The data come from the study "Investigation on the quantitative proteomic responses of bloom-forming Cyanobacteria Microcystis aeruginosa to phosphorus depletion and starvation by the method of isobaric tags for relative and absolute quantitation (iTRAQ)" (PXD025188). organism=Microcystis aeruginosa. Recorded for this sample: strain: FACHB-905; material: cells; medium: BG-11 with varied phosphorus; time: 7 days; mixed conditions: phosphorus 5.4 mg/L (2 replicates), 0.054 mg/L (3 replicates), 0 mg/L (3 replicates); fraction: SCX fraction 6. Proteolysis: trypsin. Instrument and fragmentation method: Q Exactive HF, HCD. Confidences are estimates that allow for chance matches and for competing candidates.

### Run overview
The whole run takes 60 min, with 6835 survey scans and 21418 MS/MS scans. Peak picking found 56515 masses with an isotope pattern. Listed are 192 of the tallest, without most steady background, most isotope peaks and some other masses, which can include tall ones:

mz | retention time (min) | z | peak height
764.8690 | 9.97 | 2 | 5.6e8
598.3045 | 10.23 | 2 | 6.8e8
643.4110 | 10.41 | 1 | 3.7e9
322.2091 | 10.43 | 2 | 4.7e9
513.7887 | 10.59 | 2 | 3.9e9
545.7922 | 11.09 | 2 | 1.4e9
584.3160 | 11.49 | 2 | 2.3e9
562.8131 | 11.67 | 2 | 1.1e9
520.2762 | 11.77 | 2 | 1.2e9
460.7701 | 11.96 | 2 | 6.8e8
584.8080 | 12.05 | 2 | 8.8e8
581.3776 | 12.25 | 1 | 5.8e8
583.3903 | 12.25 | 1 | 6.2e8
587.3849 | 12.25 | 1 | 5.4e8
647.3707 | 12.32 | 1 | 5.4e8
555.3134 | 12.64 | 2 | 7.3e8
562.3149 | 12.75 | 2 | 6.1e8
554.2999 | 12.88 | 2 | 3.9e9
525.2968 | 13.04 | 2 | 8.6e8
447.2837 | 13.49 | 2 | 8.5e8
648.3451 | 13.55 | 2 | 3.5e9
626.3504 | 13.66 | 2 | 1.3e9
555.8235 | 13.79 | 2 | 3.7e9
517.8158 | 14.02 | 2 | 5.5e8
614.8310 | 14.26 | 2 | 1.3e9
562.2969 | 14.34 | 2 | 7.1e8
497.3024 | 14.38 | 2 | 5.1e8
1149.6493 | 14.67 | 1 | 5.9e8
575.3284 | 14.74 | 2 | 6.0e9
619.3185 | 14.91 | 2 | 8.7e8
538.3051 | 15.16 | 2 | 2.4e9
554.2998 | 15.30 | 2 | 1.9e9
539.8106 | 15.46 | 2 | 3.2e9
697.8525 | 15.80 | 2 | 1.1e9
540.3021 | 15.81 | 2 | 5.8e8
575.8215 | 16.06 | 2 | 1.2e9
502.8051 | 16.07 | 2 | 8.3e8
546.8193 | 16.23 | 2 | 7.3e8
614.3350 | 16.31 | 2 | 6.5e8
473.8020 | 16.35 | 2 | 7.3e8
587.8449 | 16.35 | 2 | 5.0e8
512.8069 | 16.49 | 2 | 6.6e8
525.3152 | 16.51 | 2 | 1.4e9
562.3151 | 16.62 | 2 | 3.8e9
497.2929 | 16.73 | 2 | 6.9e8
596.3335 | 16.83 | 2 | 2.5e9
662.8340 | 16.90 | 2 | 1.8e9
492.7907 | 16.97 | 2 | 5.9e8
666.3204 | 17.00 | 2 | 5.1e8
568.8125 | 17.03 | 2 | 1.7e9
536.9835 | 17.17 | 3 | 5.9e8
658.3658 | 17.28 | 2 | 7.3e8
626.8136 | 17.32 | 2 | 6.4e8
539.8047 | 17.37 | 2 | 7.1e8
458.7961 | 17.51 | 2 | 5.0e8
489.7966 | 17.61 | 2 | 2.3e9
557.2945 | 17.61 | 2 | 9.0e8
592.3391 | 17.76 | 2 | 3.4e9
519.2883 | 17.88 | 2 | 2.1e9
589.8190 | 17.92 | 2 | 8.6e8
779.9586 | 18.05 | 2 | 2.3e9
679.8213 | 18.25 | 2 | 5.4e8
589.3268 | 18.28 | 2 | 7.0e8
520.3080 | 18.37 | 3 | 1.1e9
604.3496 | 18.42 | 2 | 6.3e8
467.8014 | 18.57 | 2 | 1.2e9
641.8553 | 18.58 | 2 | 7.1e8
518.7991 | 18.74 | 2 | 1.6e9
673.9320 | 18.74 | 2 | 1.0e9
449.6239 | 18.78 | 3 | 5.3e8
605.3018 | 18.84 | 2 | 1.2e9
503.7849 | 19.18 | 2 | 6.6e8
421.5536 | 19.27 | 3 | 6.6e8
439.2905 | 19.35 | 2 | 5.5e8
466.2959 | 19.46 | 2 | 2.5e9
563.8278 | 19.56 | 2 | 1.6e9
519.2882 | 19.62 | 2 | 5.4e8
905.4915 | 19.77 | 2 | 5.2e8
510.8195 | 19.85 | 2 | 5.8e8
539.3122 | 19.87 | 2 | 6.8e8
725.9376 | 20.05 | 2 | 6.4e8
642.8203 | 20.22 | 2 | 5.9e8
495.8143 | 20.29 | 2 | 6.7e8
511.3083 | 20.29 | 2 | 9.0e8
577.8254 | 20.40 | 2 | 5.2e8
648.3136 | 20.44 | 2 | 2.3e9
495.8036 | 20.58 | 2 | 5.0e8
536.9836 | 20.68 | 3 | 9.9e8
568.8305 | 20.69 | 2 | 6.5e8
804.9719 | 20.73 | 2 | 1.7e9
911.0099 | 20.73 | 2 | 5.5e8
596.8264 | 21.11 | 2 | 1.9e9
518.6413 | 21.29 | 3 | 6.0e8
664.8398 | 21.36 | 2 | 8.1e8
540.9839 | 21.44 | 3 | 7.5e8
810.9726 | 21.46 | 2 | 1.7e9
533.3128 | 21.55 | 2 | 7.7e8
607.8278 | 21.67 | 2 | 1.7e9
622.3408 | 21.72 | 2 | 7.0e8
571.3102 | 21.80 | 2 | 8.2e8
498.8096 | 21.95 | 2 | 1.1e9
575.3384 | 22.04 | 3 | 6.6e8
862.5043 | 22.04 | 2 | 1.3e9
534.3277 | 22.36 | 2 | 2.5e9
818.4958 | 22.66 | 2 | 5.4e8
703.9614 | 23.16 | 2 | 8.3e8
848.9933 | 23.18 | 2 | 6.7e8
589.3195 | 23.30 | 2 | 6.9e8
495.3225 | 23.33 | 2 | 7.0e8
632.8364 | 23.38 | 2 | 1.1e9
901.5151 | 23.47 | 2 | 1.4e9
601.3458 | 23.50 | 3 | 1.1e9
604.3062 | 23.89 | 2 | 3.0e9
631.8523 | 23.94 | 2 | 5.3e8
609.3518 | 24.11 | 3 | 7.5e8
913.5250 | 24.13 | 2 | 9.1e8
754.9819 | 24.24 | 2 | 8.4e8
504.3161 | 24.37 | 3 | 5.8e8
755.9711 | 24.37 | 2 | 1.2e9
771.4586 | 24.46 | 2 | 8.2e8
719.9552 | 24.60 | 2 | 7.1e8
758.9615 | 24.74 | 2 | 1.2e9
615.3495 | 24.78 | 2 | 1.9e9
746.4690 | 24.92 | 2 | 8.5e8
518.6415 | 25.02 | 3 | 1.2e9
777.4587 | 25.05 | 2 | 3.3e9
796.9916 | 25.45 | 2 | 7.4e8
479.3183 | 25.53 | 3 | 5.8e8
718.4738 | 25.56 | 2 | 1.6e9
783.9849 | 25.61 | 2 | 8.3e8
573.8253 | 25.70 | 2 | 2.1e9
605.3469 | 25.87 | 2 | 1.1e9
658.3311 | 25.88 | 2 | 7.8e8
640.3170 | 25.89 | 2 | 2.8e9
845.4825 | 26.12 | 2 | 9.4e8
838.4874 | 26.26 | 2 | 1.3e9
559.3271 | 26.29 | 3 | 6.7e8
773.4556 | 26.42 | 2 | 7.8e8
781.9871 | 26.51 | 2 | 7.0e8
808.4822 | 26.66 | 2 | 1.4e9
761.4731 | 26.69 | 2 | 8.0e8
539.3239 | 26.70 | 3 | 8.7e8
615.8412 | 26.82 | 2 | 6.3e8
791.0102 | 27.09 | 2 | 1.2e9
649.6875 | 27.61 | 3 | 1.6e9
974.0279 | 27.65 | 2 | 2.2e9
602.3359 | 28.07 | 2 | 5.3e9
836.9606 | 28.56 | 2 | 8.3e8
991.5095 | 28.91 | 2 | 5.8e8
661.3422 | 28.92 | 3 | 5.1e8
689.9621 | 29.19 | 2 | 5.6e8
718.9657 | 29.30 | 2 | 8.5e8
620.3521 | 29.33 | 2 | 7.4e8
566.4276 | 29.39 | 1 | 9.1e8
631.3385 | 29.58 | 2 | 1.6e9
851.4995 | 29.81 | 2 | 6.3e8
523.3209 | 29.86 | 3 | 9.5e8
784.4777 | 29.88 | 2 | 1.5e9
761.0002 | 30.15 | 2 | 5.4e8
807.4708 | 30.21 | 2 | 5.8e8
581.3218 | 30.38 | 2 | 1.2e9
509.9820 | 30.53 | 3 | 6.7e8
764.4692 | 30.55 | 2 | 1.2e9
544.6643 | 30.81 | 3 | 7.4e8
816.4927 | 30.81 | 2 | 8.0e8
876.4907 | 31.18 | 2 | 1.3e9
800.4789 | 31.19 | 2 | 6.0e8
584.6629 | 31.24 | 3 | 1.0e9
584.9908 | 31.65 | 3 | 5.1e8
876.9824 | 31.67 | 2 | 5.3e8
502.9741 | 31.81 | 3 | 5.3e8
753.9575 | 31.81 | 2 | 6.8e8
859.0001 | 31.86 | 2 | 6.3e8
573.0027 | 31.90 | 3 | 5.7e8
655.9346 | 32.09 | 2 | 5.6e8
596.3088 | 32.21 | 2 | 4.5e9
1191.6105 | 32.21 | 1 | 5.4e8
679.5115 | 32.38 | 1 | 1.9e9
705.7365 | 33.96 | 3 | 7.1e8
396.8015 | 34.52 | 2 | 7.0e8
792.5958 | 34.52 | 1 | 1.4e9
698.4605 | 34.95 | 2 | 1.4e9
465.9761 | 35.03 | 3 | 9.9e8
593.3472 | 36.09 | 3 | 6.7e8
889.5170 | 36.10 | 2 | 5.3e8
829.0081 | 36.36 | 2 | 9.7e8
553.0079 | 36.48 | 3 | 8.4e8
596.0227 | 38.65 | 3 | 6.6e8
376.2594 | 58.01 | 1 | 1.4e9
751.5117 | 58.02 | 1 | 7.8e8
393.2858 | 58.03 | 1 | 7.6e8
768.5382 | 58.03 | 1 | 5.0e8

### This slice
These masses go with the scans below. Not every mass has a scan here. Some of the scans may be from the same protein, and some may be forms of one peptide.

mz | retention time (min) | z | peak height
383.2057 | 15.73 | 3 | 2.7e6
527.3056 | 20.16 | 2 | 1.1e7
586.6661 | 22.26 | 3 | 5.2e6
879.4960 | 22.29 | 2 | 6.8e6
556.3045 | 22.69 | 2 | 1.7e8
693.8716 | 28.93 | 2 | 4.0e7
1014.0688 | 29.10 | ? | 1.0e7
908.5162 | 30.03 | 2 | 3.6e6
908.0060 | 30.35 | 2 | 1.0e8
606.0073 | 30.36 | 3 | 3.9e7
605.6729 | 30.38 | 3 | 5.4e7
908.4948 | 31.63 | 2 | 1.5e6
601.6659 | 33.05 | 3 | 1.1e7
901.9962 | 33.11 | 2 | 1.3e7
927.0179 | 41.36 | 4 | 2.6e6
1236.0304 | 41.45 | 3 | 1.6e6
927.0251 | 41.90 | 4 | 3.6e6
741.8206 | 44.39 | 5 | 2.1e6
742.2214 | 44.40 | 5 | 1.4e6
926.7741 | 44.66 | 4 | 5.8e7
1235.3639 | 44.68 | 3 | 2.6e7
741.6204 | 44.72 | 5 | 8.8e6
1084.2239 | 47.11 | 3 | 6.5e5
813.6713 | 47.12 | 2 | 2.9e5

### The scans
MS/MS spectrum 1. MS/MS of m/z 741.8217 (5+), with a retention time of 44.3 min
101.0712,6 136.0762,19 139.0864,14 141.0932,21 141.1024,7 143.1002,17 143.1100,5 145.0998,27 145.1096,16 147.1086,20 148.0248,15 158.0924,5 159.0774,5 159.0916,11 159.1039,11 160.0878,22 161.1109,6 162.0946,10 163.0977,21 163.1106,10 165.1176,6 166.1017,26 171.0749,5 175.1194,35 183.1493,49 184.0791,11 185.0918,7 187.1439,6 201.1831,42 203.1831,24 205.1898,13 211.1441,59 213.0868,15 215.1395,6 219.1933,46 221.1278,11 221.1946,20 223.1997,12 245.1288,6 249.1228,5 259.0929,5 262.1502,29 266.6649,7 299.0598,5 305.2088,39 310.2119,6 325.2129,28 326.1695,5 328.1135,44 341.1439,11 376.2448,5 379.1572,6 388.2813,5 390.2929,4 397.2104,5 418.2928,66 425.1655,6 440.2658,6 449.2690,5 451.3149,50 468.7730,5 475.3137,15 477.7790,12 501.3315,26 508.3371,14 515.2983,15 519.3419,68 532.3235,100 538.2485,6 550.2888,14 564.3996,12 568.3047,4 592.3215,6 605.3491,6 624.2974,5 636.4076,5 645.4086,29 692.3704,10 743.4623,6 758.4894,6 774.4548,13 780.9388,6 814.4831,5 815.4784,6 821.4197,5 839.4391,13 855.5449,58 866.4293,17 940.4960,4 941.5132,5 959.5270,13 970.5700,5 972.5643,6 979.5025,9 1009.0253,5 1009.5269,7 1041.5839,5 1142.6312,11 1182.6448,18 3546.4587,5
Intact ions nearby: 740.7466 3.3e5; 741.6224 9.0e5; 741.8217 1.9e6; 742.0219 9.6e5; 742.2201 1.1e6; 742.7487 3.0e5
Assigned peaks: 158.09 = y1-NH3 | 175.12 = y1 | 266.66 = y4^2+ | 310.21 = PLV internal | 326.17 = DPI internal | 328.11 = PDD internal | 418.29 = b1 | 425.17 = PDDP internal | 501.33 = b2-H2O | 515.30 = y4-NH3 | 519.34 = b2 | 532.32 = y4 | 538.25 = PDDPI internal | 645.41 = y5 | 758.49 = y6 | 814.48 = b5 | 855.54 = y7 | 970.57 = y8 | 972.56 = b7 | 1041.58 = b8-H2O | 1142.63 = b9-H2O | 1182.64 = y10
Likeliest peptide: (itraq8)-ITPPTTGSTITFSDGK(itraq8)PLVPDDPIIPFIR picked at isotope +1
Certainty: 90%
Source protein: Isocitrate dehydrogenase [NADP] (icd, B0JL76)

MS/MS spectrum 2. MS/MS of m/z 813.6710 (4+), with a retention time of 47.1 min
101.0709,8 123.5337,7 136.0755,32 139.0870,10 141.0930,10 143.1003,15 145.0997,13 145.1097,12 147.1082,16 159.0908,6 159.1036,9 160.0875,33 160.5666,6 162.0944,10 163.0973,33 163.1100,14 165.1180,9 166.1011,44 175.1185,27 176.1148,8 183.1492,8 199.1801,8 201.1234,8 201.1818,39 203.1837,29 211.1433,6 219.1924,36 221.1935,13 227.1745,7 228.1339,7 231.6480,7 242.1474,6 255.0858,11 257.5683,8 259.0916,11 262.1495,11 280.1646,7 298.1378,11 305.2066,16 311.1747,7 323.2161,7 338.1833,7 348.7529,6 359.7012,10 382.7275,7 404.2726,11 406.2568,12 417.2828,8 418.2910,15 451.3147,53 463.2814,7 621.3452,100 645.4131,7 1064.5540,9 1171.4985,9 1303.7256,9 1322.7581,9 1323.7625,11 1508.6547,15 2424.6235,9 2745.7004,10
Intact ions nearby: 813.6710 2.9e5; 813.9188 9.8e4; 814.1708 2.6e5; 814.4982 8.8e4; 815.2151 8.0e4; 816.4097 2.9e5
Assigned peaks: 101.07 = imm Q | 136.08 = imm Y | 175.12 = y1 | 262.15 = y2 | 406.26 = b1 | 621.35 = b3 | 1171.50 = y9 | 1508.65 = y12
Likeliest peptide: (itraq8)-TTNPLNSLILEQISHIC(cam)EQYSIESR picked at isotope +2
Certainty: 65%
Next best: (itraq8)-TTNPLN(deam)SLILEQISHIC(cam)EQYSIESR picked at isotope +1, 20%
Either deamidation, or the instrument picked a heavier isotope.
Source protein: Heat shock protein DnaJ-like (MAE_24530, B0JHC3)

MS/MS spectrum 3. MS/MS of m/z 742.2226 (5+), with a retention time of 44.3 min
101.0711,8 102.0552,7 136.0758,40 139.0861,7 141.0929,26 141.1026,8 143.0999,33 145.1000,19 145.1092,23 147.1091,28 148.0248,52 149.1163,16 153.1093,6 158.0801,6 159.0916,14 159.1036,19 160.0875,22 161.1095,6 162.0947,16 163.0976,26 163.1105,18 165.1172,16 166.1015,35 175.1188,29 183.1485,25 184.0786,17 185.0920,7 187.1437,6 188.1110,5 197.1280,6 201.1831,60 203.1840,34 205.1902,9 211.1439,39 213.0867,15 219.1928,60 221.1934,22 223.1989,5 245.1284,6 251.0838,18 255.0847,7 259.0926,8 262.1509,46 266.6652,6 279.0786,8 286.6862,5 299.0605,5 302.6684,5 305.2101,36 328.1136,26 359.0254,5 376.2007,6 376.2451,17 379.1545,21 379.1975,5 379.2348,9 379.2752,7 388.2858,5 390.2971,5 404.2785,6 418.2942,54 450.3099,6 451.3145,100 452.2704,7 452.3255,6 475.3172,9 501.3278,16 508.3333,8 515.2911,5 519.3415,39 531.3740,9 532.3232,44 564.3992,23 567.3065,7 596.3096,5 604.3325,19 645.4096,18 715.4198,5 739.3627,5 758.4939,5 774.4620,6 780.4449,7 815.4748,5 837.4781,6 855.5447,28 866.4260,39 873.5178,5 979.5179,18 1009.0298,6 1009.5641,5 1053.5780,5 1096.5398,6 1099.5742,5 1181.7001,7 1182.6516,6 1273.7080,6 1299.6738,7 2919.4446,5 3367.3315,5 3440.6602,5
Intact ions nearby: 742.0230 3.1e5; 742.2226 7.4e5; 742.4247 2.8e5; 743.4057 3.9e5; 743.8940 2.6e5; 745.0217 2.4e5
Assigned peaks: 175.12 = y1 | 266.67 = y4^2+ | 305.21 = whole tag | 390.30 = a1 | 418.29 = b1 | 501.33 = b2-H2O | 515.29 = y4-NH3 | 519.34 = b2 | 532.32 = y4 | 645.41 = y5 | 758.49 = y6 | 855.54 = y7 | 1182.65 = y10
Likeliest peptide: (itraq8)-ITPPTTGSTITFSDGK(itraq8)PLVPDDPIIPFIR picked at isotope +3
Certainty: 90%
Source protein: Isocitrate dehydrogenase [NADP] (icd, B0JL76)

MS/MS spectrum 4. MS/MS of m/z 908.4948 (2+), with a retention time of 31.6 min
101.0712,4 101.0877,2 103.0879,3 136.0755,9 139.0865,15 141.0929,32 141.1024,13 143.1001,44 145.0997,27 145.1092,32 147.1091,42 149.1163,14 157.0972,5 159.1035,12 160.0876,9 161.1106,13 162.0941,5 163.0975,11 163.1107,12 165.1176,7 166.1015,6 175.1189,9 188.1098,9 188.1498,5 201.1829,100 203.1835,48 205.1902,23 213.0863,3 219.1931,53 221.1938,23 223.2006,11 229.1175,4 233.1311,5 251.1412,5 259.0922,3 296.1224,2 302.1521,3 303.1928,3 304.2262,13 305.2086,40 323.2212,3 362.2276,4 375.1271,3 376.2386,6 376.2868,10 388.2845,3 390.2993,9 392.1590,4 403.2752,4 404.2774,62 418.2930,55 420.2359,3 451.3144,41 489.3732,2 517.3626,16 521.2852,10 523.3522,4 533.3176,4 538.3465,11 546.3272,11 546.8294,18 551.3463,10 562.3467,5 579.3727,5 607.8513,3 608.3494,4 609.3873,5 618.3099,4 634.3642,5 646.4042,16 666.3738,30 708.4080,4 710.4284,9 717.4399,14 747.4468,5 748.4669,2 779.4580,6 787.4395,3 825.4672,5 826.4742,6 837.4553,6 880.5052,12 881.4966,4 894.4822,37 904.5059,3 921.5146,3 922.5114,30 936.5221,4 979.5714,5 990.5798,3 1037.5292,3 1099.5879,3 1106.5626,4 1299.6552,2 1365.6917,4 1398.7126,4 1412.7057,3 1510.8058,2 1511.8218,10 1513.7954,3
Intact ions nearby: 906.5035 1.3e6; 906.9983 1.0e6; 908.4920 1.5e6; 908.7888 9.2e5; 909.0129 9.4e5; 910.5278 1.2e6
Assigned peaks: 305.21 = whole tag | 376.29 = a1 | 404.28 = b1 | 451.31 = y1 | 523.35 = a2 | 538.35 = y2 | 551.35 = b2 | 609.39 = y3 | 666.37 = b3 | 710.43 = y4 | 779.46 = b4 | 825.47 = y5 | 894.48 = b5 | 904.51 = y6-H2O | 922.51 = y6 | 1037.53 = y7 | 1106.56 = b7 | 1365.69 = b10 | 1412.71 = y10
Likeliest peptide: (itraq8)-VFDLDPN(deam)TASK(itraq8)
Certainty: 99%
Source protein: Heat shock protein DnaJ-like (MAE_24530, B0JHC3)

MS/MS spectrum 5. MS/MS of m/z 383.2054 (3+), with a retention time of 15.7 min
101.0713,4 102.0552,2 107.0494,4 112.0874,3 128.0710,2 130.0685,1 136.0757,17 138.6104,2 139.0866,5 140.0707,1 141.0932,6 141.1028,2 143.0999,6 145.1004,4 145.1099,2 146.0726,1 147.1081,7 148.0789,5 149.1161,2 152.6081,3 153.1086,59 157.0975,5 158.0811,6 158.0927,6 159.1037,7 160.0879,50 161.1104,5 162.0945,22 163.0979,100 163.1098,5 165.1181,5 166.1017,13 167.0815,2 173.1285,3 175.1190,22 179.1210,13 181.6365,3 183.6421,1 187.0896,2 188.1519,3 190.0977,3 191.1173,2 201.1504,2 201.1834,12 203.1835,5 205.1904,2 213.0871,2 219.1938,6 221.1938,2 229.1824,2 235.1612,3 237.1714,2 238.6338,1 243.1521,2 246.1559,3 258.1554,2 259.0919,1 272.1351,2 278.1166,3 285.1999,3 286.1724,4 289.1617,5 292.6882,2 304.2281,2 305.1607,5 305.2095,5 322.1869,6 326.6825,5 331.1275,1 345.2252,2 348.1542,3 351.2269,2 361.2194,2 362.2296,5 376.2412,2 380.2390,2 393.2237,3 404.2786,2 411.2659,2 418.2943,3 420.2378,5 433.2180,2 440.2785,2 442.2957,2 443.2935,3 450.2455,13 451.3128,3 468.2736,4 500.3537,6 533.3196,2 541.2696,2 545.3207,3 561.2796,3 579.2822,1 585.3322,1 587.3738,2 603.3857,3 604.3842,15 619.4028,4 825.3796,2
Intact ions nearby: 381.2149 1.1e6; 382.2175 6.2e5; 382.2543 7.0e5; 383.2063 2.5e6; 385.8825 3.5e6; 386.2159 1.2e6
Assigned peaks: 102.06 = imm E | 112.09 = imm R-NH3 | 136.08 = imm Y | 158.09 = y1-NH3 | 175.12 = y1 | 305.16 = y2-NH3 | 305.21 = whole tag | 322.19 = y2 | 393.22 = y3 | 433.22 = y4-NH3 | 440.28 = a1 | 450.25 = y4 | 468.27 = b1 | 561.28 = y5-H2O | 579.28 = y5
Likeliest peptide: (itraq8)-YTEGAFR
Certainty: 90%
Source protein: Isocitrate dehydrogenase [NADP] (icd, B0JL76)

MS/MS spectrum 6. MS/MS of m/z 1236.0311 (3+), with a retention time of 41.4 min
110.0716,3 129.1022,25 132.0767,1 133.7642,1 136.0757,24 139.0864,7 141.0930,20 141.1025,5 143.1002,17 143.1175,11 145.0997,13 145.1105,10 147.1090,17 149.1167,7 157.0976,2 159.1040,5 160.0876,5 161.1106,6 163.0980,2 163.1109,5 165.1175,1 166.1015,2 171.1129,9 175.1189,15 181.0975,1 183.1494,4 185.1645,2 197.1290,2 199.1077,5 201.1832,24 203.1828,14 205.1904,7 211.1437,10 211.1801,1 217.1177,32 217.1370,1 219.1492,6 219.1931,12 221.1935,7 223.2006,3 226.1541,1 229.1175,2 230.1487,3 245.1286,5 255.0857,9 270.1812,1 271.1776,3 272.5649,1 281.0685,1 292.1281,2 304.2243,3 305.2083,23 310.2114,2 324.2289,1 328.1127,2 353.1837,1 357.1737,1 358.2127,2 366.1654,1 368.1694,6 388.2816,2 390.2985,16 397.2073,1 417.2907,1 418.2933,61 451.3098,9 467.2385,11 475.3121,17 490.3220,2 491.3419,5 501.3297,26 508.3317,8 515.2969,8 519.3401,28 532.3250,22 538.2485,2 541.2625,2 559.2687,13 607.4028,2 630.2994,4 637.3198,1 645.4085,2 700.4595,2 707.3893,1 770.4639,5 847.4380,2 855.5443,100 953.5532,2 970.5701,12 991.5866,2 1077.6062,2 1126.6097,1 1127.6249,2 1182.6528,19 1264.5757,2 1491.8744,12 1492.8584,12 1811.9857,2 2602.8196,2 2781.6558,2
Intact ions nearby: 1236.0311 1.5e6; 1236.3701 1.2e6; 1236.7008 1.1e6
Assigned peaks: 175.12 = y1 | 271.18 = y2-NH3 | 310.21 = PLV internal | 324.23 = PII internal | 328.11 = PDD internal | 357.17 = PTTG internal | 358.21 = IPF internal | 390.30 = a1 | 397.21 = TPPT internal | 418.29 = b1 | 501.33 = b2-H2O | 515.30 = y4-NH3 | 519.34 = b2 | 532.33 = y4 | 538.25 = PDDPI internal | 541.26 = PPTTGS internal | 637.32 = PLVPDD internal | 645.41 = y5 | 855.54 = y7 | 953.55 = y8-NH3 | 970.57 = y8 | 1182.65 = y10
Likeliest peptide: (itraq8)-ITPPTTGSTITFSDGK(itraq8)PLVPDDPIIPFIR picked at isotope +2
Certainty: 90%
Source protein: Isocitrate dehydrogenase [NADP] (icd, B0JL76)

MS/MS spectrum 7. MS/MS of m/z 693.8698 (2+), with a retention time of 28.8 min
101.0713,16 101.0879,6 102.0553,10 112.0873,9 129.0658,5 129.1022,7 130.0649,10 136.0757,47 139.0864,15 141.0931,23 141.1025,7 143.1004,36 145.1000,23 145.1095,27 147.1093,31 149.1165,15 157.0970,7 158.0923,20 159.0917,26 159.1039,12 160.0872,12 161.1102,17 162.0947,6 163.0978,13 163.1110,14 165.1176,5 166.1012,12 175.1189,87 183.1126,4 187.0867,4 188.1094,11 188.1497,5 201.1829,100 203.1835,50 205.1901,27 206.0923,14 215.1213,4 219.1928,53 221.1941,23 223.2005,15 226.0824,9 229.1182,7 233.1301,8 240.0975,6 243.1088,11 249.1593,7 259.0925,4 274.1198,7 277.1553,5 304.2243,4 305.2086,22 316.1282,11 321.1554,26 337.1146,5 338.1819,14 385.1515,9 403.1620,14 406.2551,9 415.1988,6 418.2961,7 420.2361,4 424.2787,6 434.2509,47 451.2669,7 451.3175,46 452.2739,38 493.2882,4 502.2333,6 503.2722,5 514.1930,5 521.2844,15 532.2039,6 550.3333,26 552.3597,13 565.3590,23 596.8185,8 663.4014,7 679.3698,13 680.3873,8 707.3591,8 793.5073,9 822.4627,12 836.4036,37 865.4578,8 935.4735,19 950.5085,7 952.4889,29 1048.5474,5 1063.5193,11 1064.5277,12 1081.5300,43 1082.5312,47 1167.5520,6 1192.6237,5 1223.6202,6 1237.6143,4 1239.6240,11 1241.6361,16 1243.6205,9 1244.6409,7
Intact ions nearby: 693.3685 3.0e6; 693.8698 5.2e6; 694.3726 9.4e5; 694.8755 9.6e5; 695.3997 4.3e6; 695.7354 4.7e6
Assigned peaks: 102.06 = imm E | 112.09 = imm R-NH3 | 136.08 = imm Y | 158.09 = y1-NH3 | 159.09 = imm W | 175.12 = y1 | 305.21 = whole tag | 321.16 = y2-NH3 | 338.18 = y2 | 385.15 = SWE-H2O internal | 403.16 = SWE internal | 406.26 = a1 | 415.20 = WEV internal | 434.25 = b1 | 451.27 = y3 | 493.29 = a2 | 503.27 = b2-H2O | 521.28 = b2 | 550.33 = y4 | 679.37 = y5 | 707.36 = b3 | 836.40 = b4 | 865.46 = y6 | 935.47 = b5 | 952.49 = y7 | 1048.55 = b6
Likeliest peptide: (itraq8)-ESWEVIYR picked at isotope +1
Certainty: 99%
Source protein: Heat shock protein DnaJ-like (MAE_24530, B0JHC3)

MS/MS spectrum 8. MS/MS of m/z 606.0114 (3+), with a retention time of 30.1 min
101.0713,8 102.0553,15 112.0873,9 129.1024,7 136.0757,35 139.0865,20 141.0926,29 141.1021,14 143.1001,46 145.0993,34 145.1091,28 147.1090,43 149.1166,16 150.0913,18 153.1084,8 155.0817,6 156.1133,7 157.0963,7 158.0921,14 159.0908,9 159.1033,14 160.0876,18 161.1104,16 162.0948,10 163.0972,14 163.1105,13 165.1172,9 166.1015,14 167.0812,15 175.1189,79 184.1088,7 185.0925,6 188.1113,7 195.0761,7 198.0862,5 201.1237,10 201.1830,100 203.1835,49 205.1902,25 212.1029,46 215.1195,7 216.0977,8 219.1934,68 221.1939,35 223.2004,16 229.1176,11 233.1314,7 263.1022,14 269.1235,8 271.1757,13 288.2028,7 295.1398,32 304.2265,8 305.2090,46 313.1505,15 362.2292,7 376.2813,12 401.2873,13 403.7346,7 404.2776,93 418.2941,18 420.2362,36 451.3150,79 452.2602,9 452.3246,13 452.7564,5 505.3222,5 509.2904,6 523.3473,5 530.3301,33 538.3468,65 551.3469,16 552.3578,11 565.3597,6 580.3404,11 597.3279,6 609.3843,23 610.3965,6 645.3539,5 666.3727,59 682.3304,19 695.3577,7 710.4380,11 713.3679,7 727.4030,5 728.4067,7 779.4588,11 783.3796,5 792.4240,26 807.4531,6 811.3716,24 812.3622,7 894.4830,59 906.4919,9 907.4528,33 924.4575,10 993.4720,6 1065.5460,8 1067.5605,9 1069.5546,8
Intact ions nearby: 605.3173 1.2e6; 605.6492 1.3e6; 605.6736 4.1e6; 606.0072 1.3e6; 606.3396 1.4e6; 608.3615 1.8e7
Assigned peaks: 295.14 = PNT-H2O internal | 305.21 = whole tag | 313.15 = PNT internal | 376.28 = a1 | 403.73 = y5-H2O^2+ | 404.28 = b1 | 451.32 = y1 | 452.26 = y6-H2O^2+ | 452.76 = y6-NH3^2+ | 523.35 = a2 | 538.35 = y2 | 551.35 = b2 | 609.38 = y3 | 666.37 = b3 | 710.44 = y4 | 779.46 = b4 | 807.45 = y5-NH3 | 894.48 = b5
Likeliest peptide: (itraq8)-VFDLDPNTASK(itraq8) picked at isotope +1
Certainty: 98%
Source protein: Heat shock protein DnaJ-like (MAE_24530, B0JHC3)

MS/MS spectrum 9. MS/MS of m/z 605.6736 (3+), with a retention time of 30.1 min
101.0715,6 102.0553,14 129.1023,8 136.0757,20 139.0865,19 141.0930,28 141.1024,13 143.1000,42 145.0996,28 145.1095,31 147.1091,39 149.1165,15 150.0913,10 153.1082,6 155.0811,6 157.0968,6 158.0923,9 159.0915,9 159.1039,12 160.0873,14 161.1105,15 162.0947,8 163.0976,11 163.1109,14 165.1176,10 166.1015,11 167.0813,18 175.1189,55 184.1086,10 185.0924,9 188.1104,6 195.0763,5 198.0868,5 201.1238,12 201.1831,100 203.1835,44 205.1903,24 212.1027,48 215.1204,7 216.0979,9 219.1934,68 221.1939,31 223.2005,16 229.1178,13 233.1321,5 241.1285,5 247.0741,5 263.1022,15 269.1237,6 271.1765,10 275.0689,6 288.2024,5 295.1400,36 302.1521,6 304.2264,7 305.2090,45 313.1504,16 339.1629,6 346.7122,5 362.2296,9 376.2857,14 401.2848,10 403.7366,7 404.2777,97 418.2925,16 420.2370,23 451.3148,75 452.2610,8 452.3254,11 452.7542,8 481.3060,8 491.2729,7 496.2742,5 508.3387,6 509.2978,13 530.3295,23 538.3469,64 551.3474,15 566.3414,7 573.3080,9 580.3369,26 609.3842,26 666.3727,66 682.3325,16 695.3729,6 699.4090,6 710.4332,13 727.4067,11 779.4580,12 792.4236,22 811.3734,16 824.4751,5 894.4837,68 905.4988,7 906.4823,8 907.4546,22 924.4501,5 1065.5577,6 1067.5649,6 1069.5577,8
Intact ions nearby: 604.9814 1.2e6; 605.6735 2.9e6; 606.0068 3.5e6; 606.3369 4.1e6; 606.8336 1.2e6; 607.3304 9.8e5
Against scan 4, this peptide measures about 0.98 Da lighter. The peaks in common include that scan's b2, b3, b4, b5, y1, y2, y3 and y4. Shifted by that mass: scan 4's y5 to 824.48.
Assigned peaks: 295.14 = PNT-H2O internal | 305.21 = whole tag | 313.15 = PNT internal | 346.71 = y4-H2O^2+ | 376.29 = a1 | 403.74 = y5-H2O^2+ | 404.28 = b1 | 451.31 = y1 | 452.26 = y6-H2O^2+ | 452.75 = y6-NH3^2+ | 538.35 = y2 | 551.35 = b2 | 609.38 = y3 | 666.37 = b3 | 710.43 = y4 | 779.46 = b4 | 824.48 = y5 | 894.48 = b5
Likeliest peptide: (itraq8)-VFDLDPNTASK(itraq8)
Certainty: 99%
Source protein: Heat shock protein DnaJ-like (MAE_24530, B0JHC3)

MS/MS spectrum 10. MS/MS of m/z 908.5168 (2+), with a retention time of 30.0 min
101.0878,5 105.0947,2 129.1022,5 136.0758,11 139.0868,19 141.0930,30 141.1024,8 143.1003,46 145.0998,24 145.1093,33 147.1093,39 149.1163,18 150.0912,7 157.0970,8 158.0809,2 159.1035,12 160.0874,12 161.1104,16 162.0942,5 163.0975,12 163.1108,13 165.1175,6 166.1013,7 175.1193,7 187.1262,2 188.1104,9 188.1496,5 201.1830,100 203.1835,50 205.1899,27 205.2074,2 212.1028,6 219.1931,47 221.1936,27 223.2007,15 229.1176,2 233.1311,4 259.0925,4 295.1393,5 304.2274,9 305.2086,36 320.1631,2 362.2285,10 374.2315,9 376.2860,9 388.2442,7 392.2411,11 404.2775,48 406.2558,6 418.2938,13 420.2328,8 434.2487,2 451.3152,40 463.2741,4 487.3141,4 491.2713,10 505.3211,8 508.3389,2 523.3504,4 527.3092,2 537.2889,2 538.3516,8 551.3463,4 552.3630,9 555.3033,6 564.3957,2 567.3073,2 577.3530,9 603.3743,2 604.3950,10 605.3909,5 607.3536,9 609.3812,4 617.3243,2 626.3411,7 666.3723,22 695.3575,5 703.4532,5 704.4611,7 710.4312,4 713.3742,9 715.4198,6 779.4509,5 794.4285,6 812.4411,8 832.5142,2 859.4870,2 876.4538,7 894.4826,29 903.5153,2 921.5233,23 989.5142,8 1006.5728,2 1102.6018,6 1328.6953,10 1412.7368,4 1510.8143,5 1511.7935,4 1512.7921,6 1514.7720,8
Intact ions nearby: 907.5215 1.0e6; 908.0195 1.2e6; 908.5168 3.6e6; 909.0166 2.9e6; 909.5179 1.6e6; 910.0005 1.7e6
Assigned peaks: 305.21 = whole tag | 376.29 = a1 | 404.28 = b1 | 451.32 = y1 | 523.35 = a2 | 538.35 = y2 | 551.35 = b2 | 609.38 = y3 | 666.37 = b3 | 710.43 = y4 | 779.45 = b4 | 894.48 = b5 | 903.52 = y6-H2O | 921.52 = y6
Likeliest peptide: (itraq8)-VFDLDPNTASK(itraq8) picked at isotope +1
Certainty: 90%
Source protein: Heat shock protein DnaJ-like (MAE_24530, B0JHC3)

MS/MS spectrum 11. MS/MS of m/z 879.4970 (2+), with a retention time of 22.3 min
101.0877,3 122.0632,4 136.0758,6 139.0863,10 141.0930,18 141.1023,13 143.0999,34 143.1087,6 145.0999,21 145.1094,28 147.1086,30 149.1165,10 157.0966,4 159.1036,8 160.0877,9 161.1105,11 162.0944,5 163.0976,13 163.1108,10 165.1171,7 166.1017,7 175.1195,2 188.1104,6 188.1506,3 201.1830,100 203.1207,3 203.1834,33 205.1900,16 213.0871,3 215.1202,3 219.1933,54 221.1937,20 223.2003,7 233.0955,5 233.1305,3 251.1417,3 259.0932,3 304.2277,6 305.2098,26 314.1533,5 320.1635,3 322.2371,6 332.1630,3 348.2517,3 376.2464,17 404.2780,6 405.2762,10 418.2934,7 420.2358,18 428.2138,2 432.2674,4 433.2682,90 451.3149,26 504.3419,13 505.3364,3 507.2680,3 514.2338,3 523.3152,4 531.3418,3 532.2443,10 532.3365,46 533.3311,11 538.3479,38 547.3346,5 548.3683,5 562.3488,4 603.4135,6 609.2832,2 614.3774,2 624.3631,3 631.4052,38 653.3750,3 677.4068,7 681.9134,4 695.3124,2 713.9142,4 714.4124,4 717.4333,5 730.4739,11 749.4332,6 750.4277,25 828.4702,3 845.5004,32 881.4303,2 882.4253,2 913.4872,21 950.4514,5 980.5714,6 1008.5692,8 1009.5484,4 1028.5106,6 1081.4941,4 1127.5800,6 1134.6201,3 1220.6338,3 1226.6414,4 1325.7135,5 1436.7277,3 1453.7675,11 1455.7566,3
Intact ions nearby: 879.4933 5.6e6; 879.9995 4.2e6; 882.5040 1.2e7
Assigned peaks: 136.08 = imm Y | 305.21 = whole tag | 405.28 = a1 | 433.27 = b1 | 451.31 = y1 | 504.34 = a2 | 532.34 = b2 | 538.35 = y2 | 603.41 = a3 | 614.38 = b3-NH3 | 631.41 = b3 | 653.38 = y3 | 730.47 = b4 | 750.43 = y4 | 828.47 = b5-NH3 | 845.50 = b5 | 913.49 = y5 | 980.57 = a6 | 1008.57 = b6 | 1028.51 = y6 | 1127.58 = y7 | 1220.63 = b8 | 1226.64 = y8 | 1325.71 = y9
Likeliest peptide: (itraq8)-QVVVDYPDSK(itraq8)
Certainty: 99%
Source protein: ATP-dependent zinc metalloprotease FtsH (ftsH, B0JU71)

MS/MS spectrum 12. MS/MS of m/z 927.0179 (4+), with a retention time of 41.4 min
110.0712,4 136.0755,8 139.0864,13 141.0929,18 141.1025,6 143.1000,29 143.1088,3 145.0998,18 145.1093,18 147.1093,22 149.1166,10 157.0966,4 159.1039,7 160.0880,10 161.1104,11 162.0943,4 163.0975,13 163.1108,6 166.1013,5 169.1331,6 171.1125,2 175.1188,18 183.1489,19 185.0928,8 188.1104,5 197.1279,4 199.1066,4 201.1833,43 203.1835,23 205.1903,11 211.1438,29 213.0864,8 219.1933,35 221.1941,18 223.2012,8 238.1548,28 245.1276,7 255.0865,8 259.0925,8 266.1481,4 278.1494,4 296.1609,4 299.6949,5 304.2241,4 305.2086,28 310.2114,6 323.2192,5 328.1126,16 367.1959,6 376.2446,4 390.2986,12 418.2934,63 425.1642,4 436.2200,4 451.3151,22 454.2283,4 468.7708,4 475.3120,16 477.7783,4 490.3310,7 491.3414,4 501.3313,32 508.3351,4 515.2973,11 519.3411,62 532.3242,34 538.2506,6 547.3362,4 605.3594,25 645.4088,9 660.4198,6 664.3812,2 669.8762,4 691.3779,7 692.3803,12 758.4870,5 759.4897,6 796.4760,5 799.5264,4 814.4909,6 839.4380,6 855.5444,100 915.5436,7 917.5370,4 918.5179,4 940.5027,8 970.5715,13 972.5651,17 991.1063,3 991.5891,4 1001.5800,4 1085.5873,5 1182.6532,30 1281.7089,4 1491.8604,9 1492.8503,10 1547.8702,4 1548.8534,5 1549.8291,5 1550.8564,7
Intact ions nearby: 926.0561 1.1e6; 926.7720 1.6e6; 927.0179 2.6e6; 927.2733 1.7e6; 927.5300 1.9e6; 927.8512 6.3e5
Assigned peaks: 175.12 = y1 | 278.15 = TPP-H2O internal | 296.16 = TPP internal | 310.21 = PLV internal | 328.11 = PDD internal | 390.30 = a1 | 418.29 = b1 | 425.16 = PDDP internal | 454.23 = PPTTG internal | 491.34 = a2 | 501.33 = b2-H2O | 515.30 = y4-NH3 | 519.34 = b2 | 532.32 = y4 | 538.25 = PDDPI internal | 605.36 = DGK(itraq8) internal | 645.41 = y5 | 758.49 = y6 | 759.49 = y6 M+1 | 796.48 = b5-H2O | 814.49 = b5 | 855.54 = y7 | 915.54 = b6 | 970.57 = y8 | 972.57 = b7 | 991.11 = y15^2+ | 1085.59 = y9 | 1182.65 = y10 | 1281.71 = y11 | 1491.86 = y13
Likeliest peptide: (itraq8)-ITPPTTGSTITFSDGK(itraq8)PLVPDDPIIPFIR picked at isotope +1
Certainty: 99%
Source protein: Isocitrate dehydrogenase [NADP] (icd, B0JL76)

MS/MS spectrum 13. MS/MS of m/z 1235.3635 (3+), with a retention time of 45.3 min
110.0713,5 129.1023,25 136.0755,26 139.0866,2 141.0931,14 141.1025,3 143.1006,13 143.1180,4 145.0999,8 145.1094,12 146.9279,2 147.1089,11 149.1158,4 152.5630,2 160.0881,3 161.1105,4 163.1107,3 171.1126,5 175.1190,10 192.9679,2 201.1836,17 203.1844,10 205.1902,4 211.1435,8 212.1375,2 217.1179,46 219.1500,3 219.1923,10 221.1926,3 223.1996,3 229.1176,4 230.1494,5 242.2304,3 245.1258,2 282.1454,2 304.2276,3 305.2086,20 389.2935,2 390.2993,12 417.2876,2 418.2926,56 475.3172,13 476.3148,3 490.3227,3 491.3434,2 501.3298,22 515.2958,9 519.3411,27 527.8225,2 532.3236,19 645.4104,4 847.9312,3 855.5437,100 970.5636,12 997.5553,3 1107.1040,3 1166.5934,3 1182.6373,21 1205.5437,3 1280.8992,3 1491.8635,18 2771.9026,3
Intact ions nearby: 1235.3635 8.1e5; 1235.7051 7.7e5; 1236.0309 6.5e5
Assigned peaks: 175.12 = y1 | 211.14 = PL internal | 245.13 = PF internal | 305.21 = whole tag | 390.30 = a1 | 418.29 = b1 | 491.34 = a2 | 501.33 = b2-H2O | 515.30 = y4-NH3 | 519.34 = b2 | 532.32 = y4 | 645.41 = y5 | 855.54 = y7 | 970.56 = y8 | 1107.10 = b16^2+ | 1182.64 = y10 | 1491.86 = y13
Likeliest peptide: (itraq8)-ITPPTTGSTITFSDGK(itraq8)PLVPDDPIIPFIR
Certainty: 90%
Source protein: Isocitrate dehydrogenase [NADP] (icd, B0JL76)

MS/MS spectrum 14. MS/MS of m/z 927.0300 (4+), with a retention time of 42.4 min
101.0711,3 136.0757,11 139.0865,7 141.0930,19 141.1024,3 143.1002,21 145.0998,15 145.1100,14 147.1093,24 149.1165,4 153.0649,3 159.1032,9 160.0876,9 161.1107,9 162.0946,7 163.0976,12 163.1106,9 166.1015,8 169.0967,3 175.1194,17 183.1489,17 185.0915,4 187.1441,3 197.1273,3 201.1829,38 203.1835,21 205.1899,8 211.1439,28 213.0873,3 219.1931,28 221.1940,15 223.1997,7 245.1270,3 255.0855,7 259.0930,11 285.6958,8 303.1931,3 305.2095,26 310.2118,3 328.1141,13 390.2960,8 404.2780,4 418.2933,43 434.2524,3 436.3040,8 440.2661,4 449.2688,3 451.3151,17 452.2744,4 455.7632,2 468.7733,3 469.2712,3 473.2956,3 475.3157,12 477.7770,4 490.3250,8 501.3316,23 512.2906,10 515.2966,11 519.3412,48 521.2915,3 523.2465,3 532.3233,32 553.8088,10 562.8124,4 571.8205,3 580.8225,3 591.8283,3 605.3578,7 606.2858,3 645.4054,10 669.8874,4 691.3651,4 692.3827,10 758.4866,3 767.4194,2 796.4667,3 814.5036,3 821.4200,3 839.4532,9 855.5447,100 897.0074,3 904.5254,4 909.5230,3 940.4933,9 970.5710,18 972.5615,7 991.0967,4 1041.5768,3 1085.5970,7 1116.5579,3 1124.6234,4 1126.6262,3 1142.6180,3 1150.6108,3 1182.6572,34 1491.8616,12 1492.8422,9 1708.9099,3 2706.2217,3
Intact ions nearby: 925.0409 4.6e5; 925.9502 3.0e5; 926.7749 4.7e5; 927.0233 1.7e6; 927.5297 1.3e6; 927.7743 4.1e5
Assigned peaks: 175.12 = y1 | 305.21 = whole tag | 310.21 = PLV internal | 328.11 = PDD internal | 390.30 = a1 | 418.29 = b1 | 501.33 = b2-H2O | 515.30 = y4-NH3 | 519.34 = b2 | 532.32 = y4 | 591.83 = y10^2+ | 605.36 = DGK(itraq8) internal | 645.41 = y5 | 692.38 = SDGK(itraq8) internal | 758.49 = y6 | 814.50 = b5 | 855.54 = y7 | 970.57 = y8 | 972.56 = b7 | 991.10 = y15^2+ | 1041.58 = b8-H2O | 1085.60 = y9 | 1142.62 = b9-H2O | 1182.66 = y10 | 1491.86 = y13
Likeliest peptide: (itraq8)-ITPPTTGSTITFSDGK(itraq8)PLVPDDPIIPFIR picked at isotope +1
Certainty: 99%
Source protein: Isocitrate dehydrogenase [NADP] (icd, B0JL76)

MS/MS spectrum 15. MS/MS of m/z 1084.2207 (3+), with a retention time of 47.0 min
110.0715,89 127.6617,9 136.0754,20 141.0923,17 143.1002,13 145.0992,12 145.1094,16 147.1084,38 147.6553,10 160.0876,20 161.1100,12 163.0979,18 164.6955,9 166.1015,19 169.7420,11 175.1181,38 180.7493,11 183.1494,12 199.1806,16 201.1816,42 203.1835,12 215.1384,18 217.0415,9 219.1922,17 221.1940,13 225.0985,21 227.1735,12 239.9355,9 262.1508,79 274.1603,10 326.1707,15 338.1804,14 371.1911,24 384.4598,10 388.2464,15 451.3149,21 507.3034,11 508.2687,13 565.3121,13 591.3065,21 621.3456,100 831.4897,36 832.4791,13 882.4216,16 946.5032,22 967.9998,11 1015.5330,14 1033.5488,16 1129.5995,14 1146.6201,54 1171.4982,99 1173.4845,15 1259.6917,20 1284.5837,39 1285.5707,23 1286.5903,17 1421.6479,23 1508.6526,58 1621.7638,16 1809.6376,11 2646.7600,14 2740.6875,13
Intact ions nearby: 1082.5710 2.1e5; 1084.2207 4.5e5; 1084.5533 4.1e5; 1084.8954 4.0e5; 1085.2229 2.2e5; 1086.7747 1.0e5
Assigned peaks: 110.07 = imm H | 136.08 = imm Y | 175.12 = y1 | 199.18 = LI-CO internal | 225.10 = SH internal | 227.17 = LI internal | 262.15 = y2 | 326.17 = PLN(deam) internal | 338.18 = ISH internal | 371.19 = LEQ internal | 507.30 = b2 | 591.31 = y5 | 621.35 = b3 | 831.49 = b5 | 882.42 = y7 | 946.50 = b6 | 1015.53 = b7-H2O | 1033.55 = b7 | 1129.60 = b8-NH3 | 1146.62 = b8 | 1171.50 = y9 | 1259.69 = b9 | 1284.58 = y10 | 1421.65 = y11 | 1508.65 = y12 | 1621.76 = y13
Likeliest peptide: (itraq8)-TTNPLN(deam)SLILEQISHIC(cam)EQYSIESR
Certainty: 98%
Source protein: Heat shock protein DnaJ-like (MAE_24530, B0JHC3)

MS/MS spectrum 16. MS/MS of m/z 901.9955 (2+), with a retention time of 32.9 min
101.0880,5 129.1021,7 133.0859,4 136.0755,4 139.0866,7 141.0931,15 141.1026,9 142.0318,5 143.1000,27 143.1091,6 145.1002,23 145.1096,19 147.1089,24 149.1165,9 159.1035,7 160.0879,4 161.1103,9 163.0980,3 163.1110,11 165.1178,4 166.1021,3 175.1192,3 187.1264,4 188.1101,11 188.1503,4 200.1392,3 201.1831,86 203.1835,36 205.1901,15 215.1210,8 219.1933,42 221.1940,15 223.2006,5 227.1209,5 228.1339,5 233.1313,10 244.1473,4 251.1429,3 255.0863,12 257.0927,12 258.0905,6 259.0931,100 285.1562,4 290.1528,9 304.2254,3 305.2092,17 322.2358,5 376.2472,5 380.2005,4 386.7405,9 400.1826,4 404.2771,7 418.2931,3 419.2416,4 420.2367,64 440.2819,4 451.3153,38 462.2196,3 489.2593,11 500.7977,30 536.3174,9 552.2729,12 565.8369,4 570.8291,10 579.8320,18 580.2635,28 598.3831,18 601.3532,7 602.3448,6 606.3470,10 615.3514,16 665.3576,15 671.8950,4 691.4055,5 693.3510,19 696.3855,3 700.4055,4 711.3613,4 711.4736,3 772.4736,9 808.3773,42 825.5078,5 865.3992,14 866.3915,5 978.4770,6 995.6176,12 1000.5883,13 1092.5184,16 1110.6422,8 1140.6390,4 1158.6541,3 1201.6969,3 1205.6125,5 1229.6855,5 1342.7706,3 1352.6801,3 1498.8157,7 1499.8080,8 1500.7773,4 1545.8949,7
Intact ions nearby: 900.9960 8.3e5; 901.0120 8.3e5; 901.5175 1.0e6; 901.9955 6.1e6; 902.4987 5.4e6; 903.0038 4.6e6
Assigned peaks: 285.16 = GIN internal | 305.21 = whole tag | 400.18 = N(deam)GIN internal | 420.24 = b1 | 451.32 = y1 | 552.27 = a2 | 580.26 = b2 | 598.38 = y2 | 665.36 = a3 | 693.35 = b3 | 711.47 = y3 | 808.38 = b4 | 825.51 = y4 | 865.40 = b5 | 978.48 = b6 | 995.62 = y6 | 1092.52 = b7 | 1110.64 = y7 | 1205.61 = b8 | 1352.68 = b9
Likeliest peptide: (itraq8)-DC(cam)IN(deam)GINIFK(itraq8)
Certainty: 99%
Source protein: Heat shock protein DnaJ-like (MAE_24530, B0JHC3)

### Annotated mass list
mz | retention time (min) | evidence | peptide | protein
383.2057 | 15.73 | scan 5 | (itraq8)-YTEGAFR | icd
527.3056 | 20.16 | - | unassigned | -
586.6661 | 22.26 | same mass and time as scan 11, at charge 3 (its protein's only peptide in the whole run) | (itraq8)-QVVVDYPDSK(itraq8) | ftsH (rests on one peptide)
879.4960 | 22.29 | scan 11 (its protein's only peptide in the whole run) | (itraq8)-QVVVDYPDSK(itraq8) | ftsH (rests on one peptide)
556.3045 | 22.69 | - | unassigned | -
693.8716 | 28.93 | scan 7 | (itraq8)-ESWEVIYR picked at isotope +1 | Heat shock protein DnaJ-like (B0JHC3)
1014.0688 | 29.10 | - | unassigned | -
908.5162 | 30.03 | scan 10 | (itraq8)-VFDLDPNTASK(itraq8) picked at isotope +1 | Heat shock protein DnaJ-like (B0JHC3)
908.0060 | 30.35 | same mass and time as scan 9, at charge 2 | (itraq8)-VFDLDPNTASK(itraq8) | Heat shock protein DnaJ-like (B0JHC3)
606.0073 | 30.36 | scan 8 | (itraq8)-VFDLDPNTASK(itraq8) picked at isotope +1 | Heat shock protein DnaJ-like (B0JHC3)
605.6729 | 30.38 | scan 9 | (itraq8)-VFDLDPNTASK(itraq8) | Heat shock protein DnaJ-like (B0JHC3)
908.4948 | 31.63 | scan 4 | (itraq8)-VFDLDPN(deam)TASK(itraq8) | Heat shock protein DnaJ-like (B0JHC3)
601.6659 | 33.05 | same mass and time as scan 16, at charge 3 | (itraq8)-DC(cam)IN(deam)GINIFK(itraq8) | Heat shock protein DnaJ-like (B0JHC3)
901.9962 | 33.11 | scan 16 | (itraq8)-DC(cam)IN(deam)GINIFK(itraq8) | Heat shock protein DnaJ-like (B0JHC3)
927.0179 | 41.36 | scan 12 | (itraq8)-ITPPTTGSTITFSDGK(itraq8)PLVPDDPIIPFIR picked at isotope +1 | icd
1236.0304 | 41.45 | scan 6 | (itraq8)-ITPPTTGSTITFSDGK(itraq8)PLVPDDPIIPFIR picked at isotope +2 | icd
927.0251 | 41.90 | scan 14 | (itraq8)-ITPPTTGSTITFSDGK(itraq8)PLVPDDPIIPFIR picked at isotope +1 | icd
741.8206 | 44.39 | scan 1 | (itraq8)-ITPPTTGSTITFSDGK(itraq8)PLVPDDPIIPFIR picked at isotope +1 | icd
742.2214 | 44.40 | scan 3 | (itraq8)-ITPPTTGSTITFSDGK(itraq8)PLVPDDPIIPFIR picked at isotope +3 | icd
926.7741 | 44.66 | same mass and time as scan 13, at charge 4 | (itraq8)-ITPPTTGSTITFSDGK(itraq8)PLVPDDPIIPFIR | icd
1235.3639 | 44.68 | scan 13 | (itraq8)-ITPPTTGSTITFSDGK(itraq8)PLVPDDPIIPFIR | icd
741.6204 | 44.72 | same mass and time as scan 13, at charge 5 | (itraq8)-ITPPTTGSTITFSDGK(itraq8)PLVPDDPIIPFIR | icd
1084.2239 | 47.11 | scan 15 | (itraq8)-TTNPLN(deam)SLILEQISHIC(cam)EQYSIESR | Heat shock protein DnaJ-like (B0JHC3)
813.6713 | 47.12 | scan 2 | (itraq8)-TTNPLNSLILEQISHIC(cam)EQYSIESR picked at isotope +2 (uncertain) | Heat shock protein DnaJ-like (B0JHC3)

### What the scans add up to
- Scans 1, 3, 5, 6, 12, 13 and 14: 2 peptides of Isocitrate dehydrogenase [NADP] (icd, B0JL76). These scans cover residues 8-36 and 246-252 of its 478 residues.
- Scans 2, 4, 7, 8, 9, 10, 15 and 16: 4 peptides of Heat shock protein DnaJ-like (MAE_24530, B0JHC3). These scans cover residues 2-26, 109-116, 132-141 and 148-158 of its 200 residues.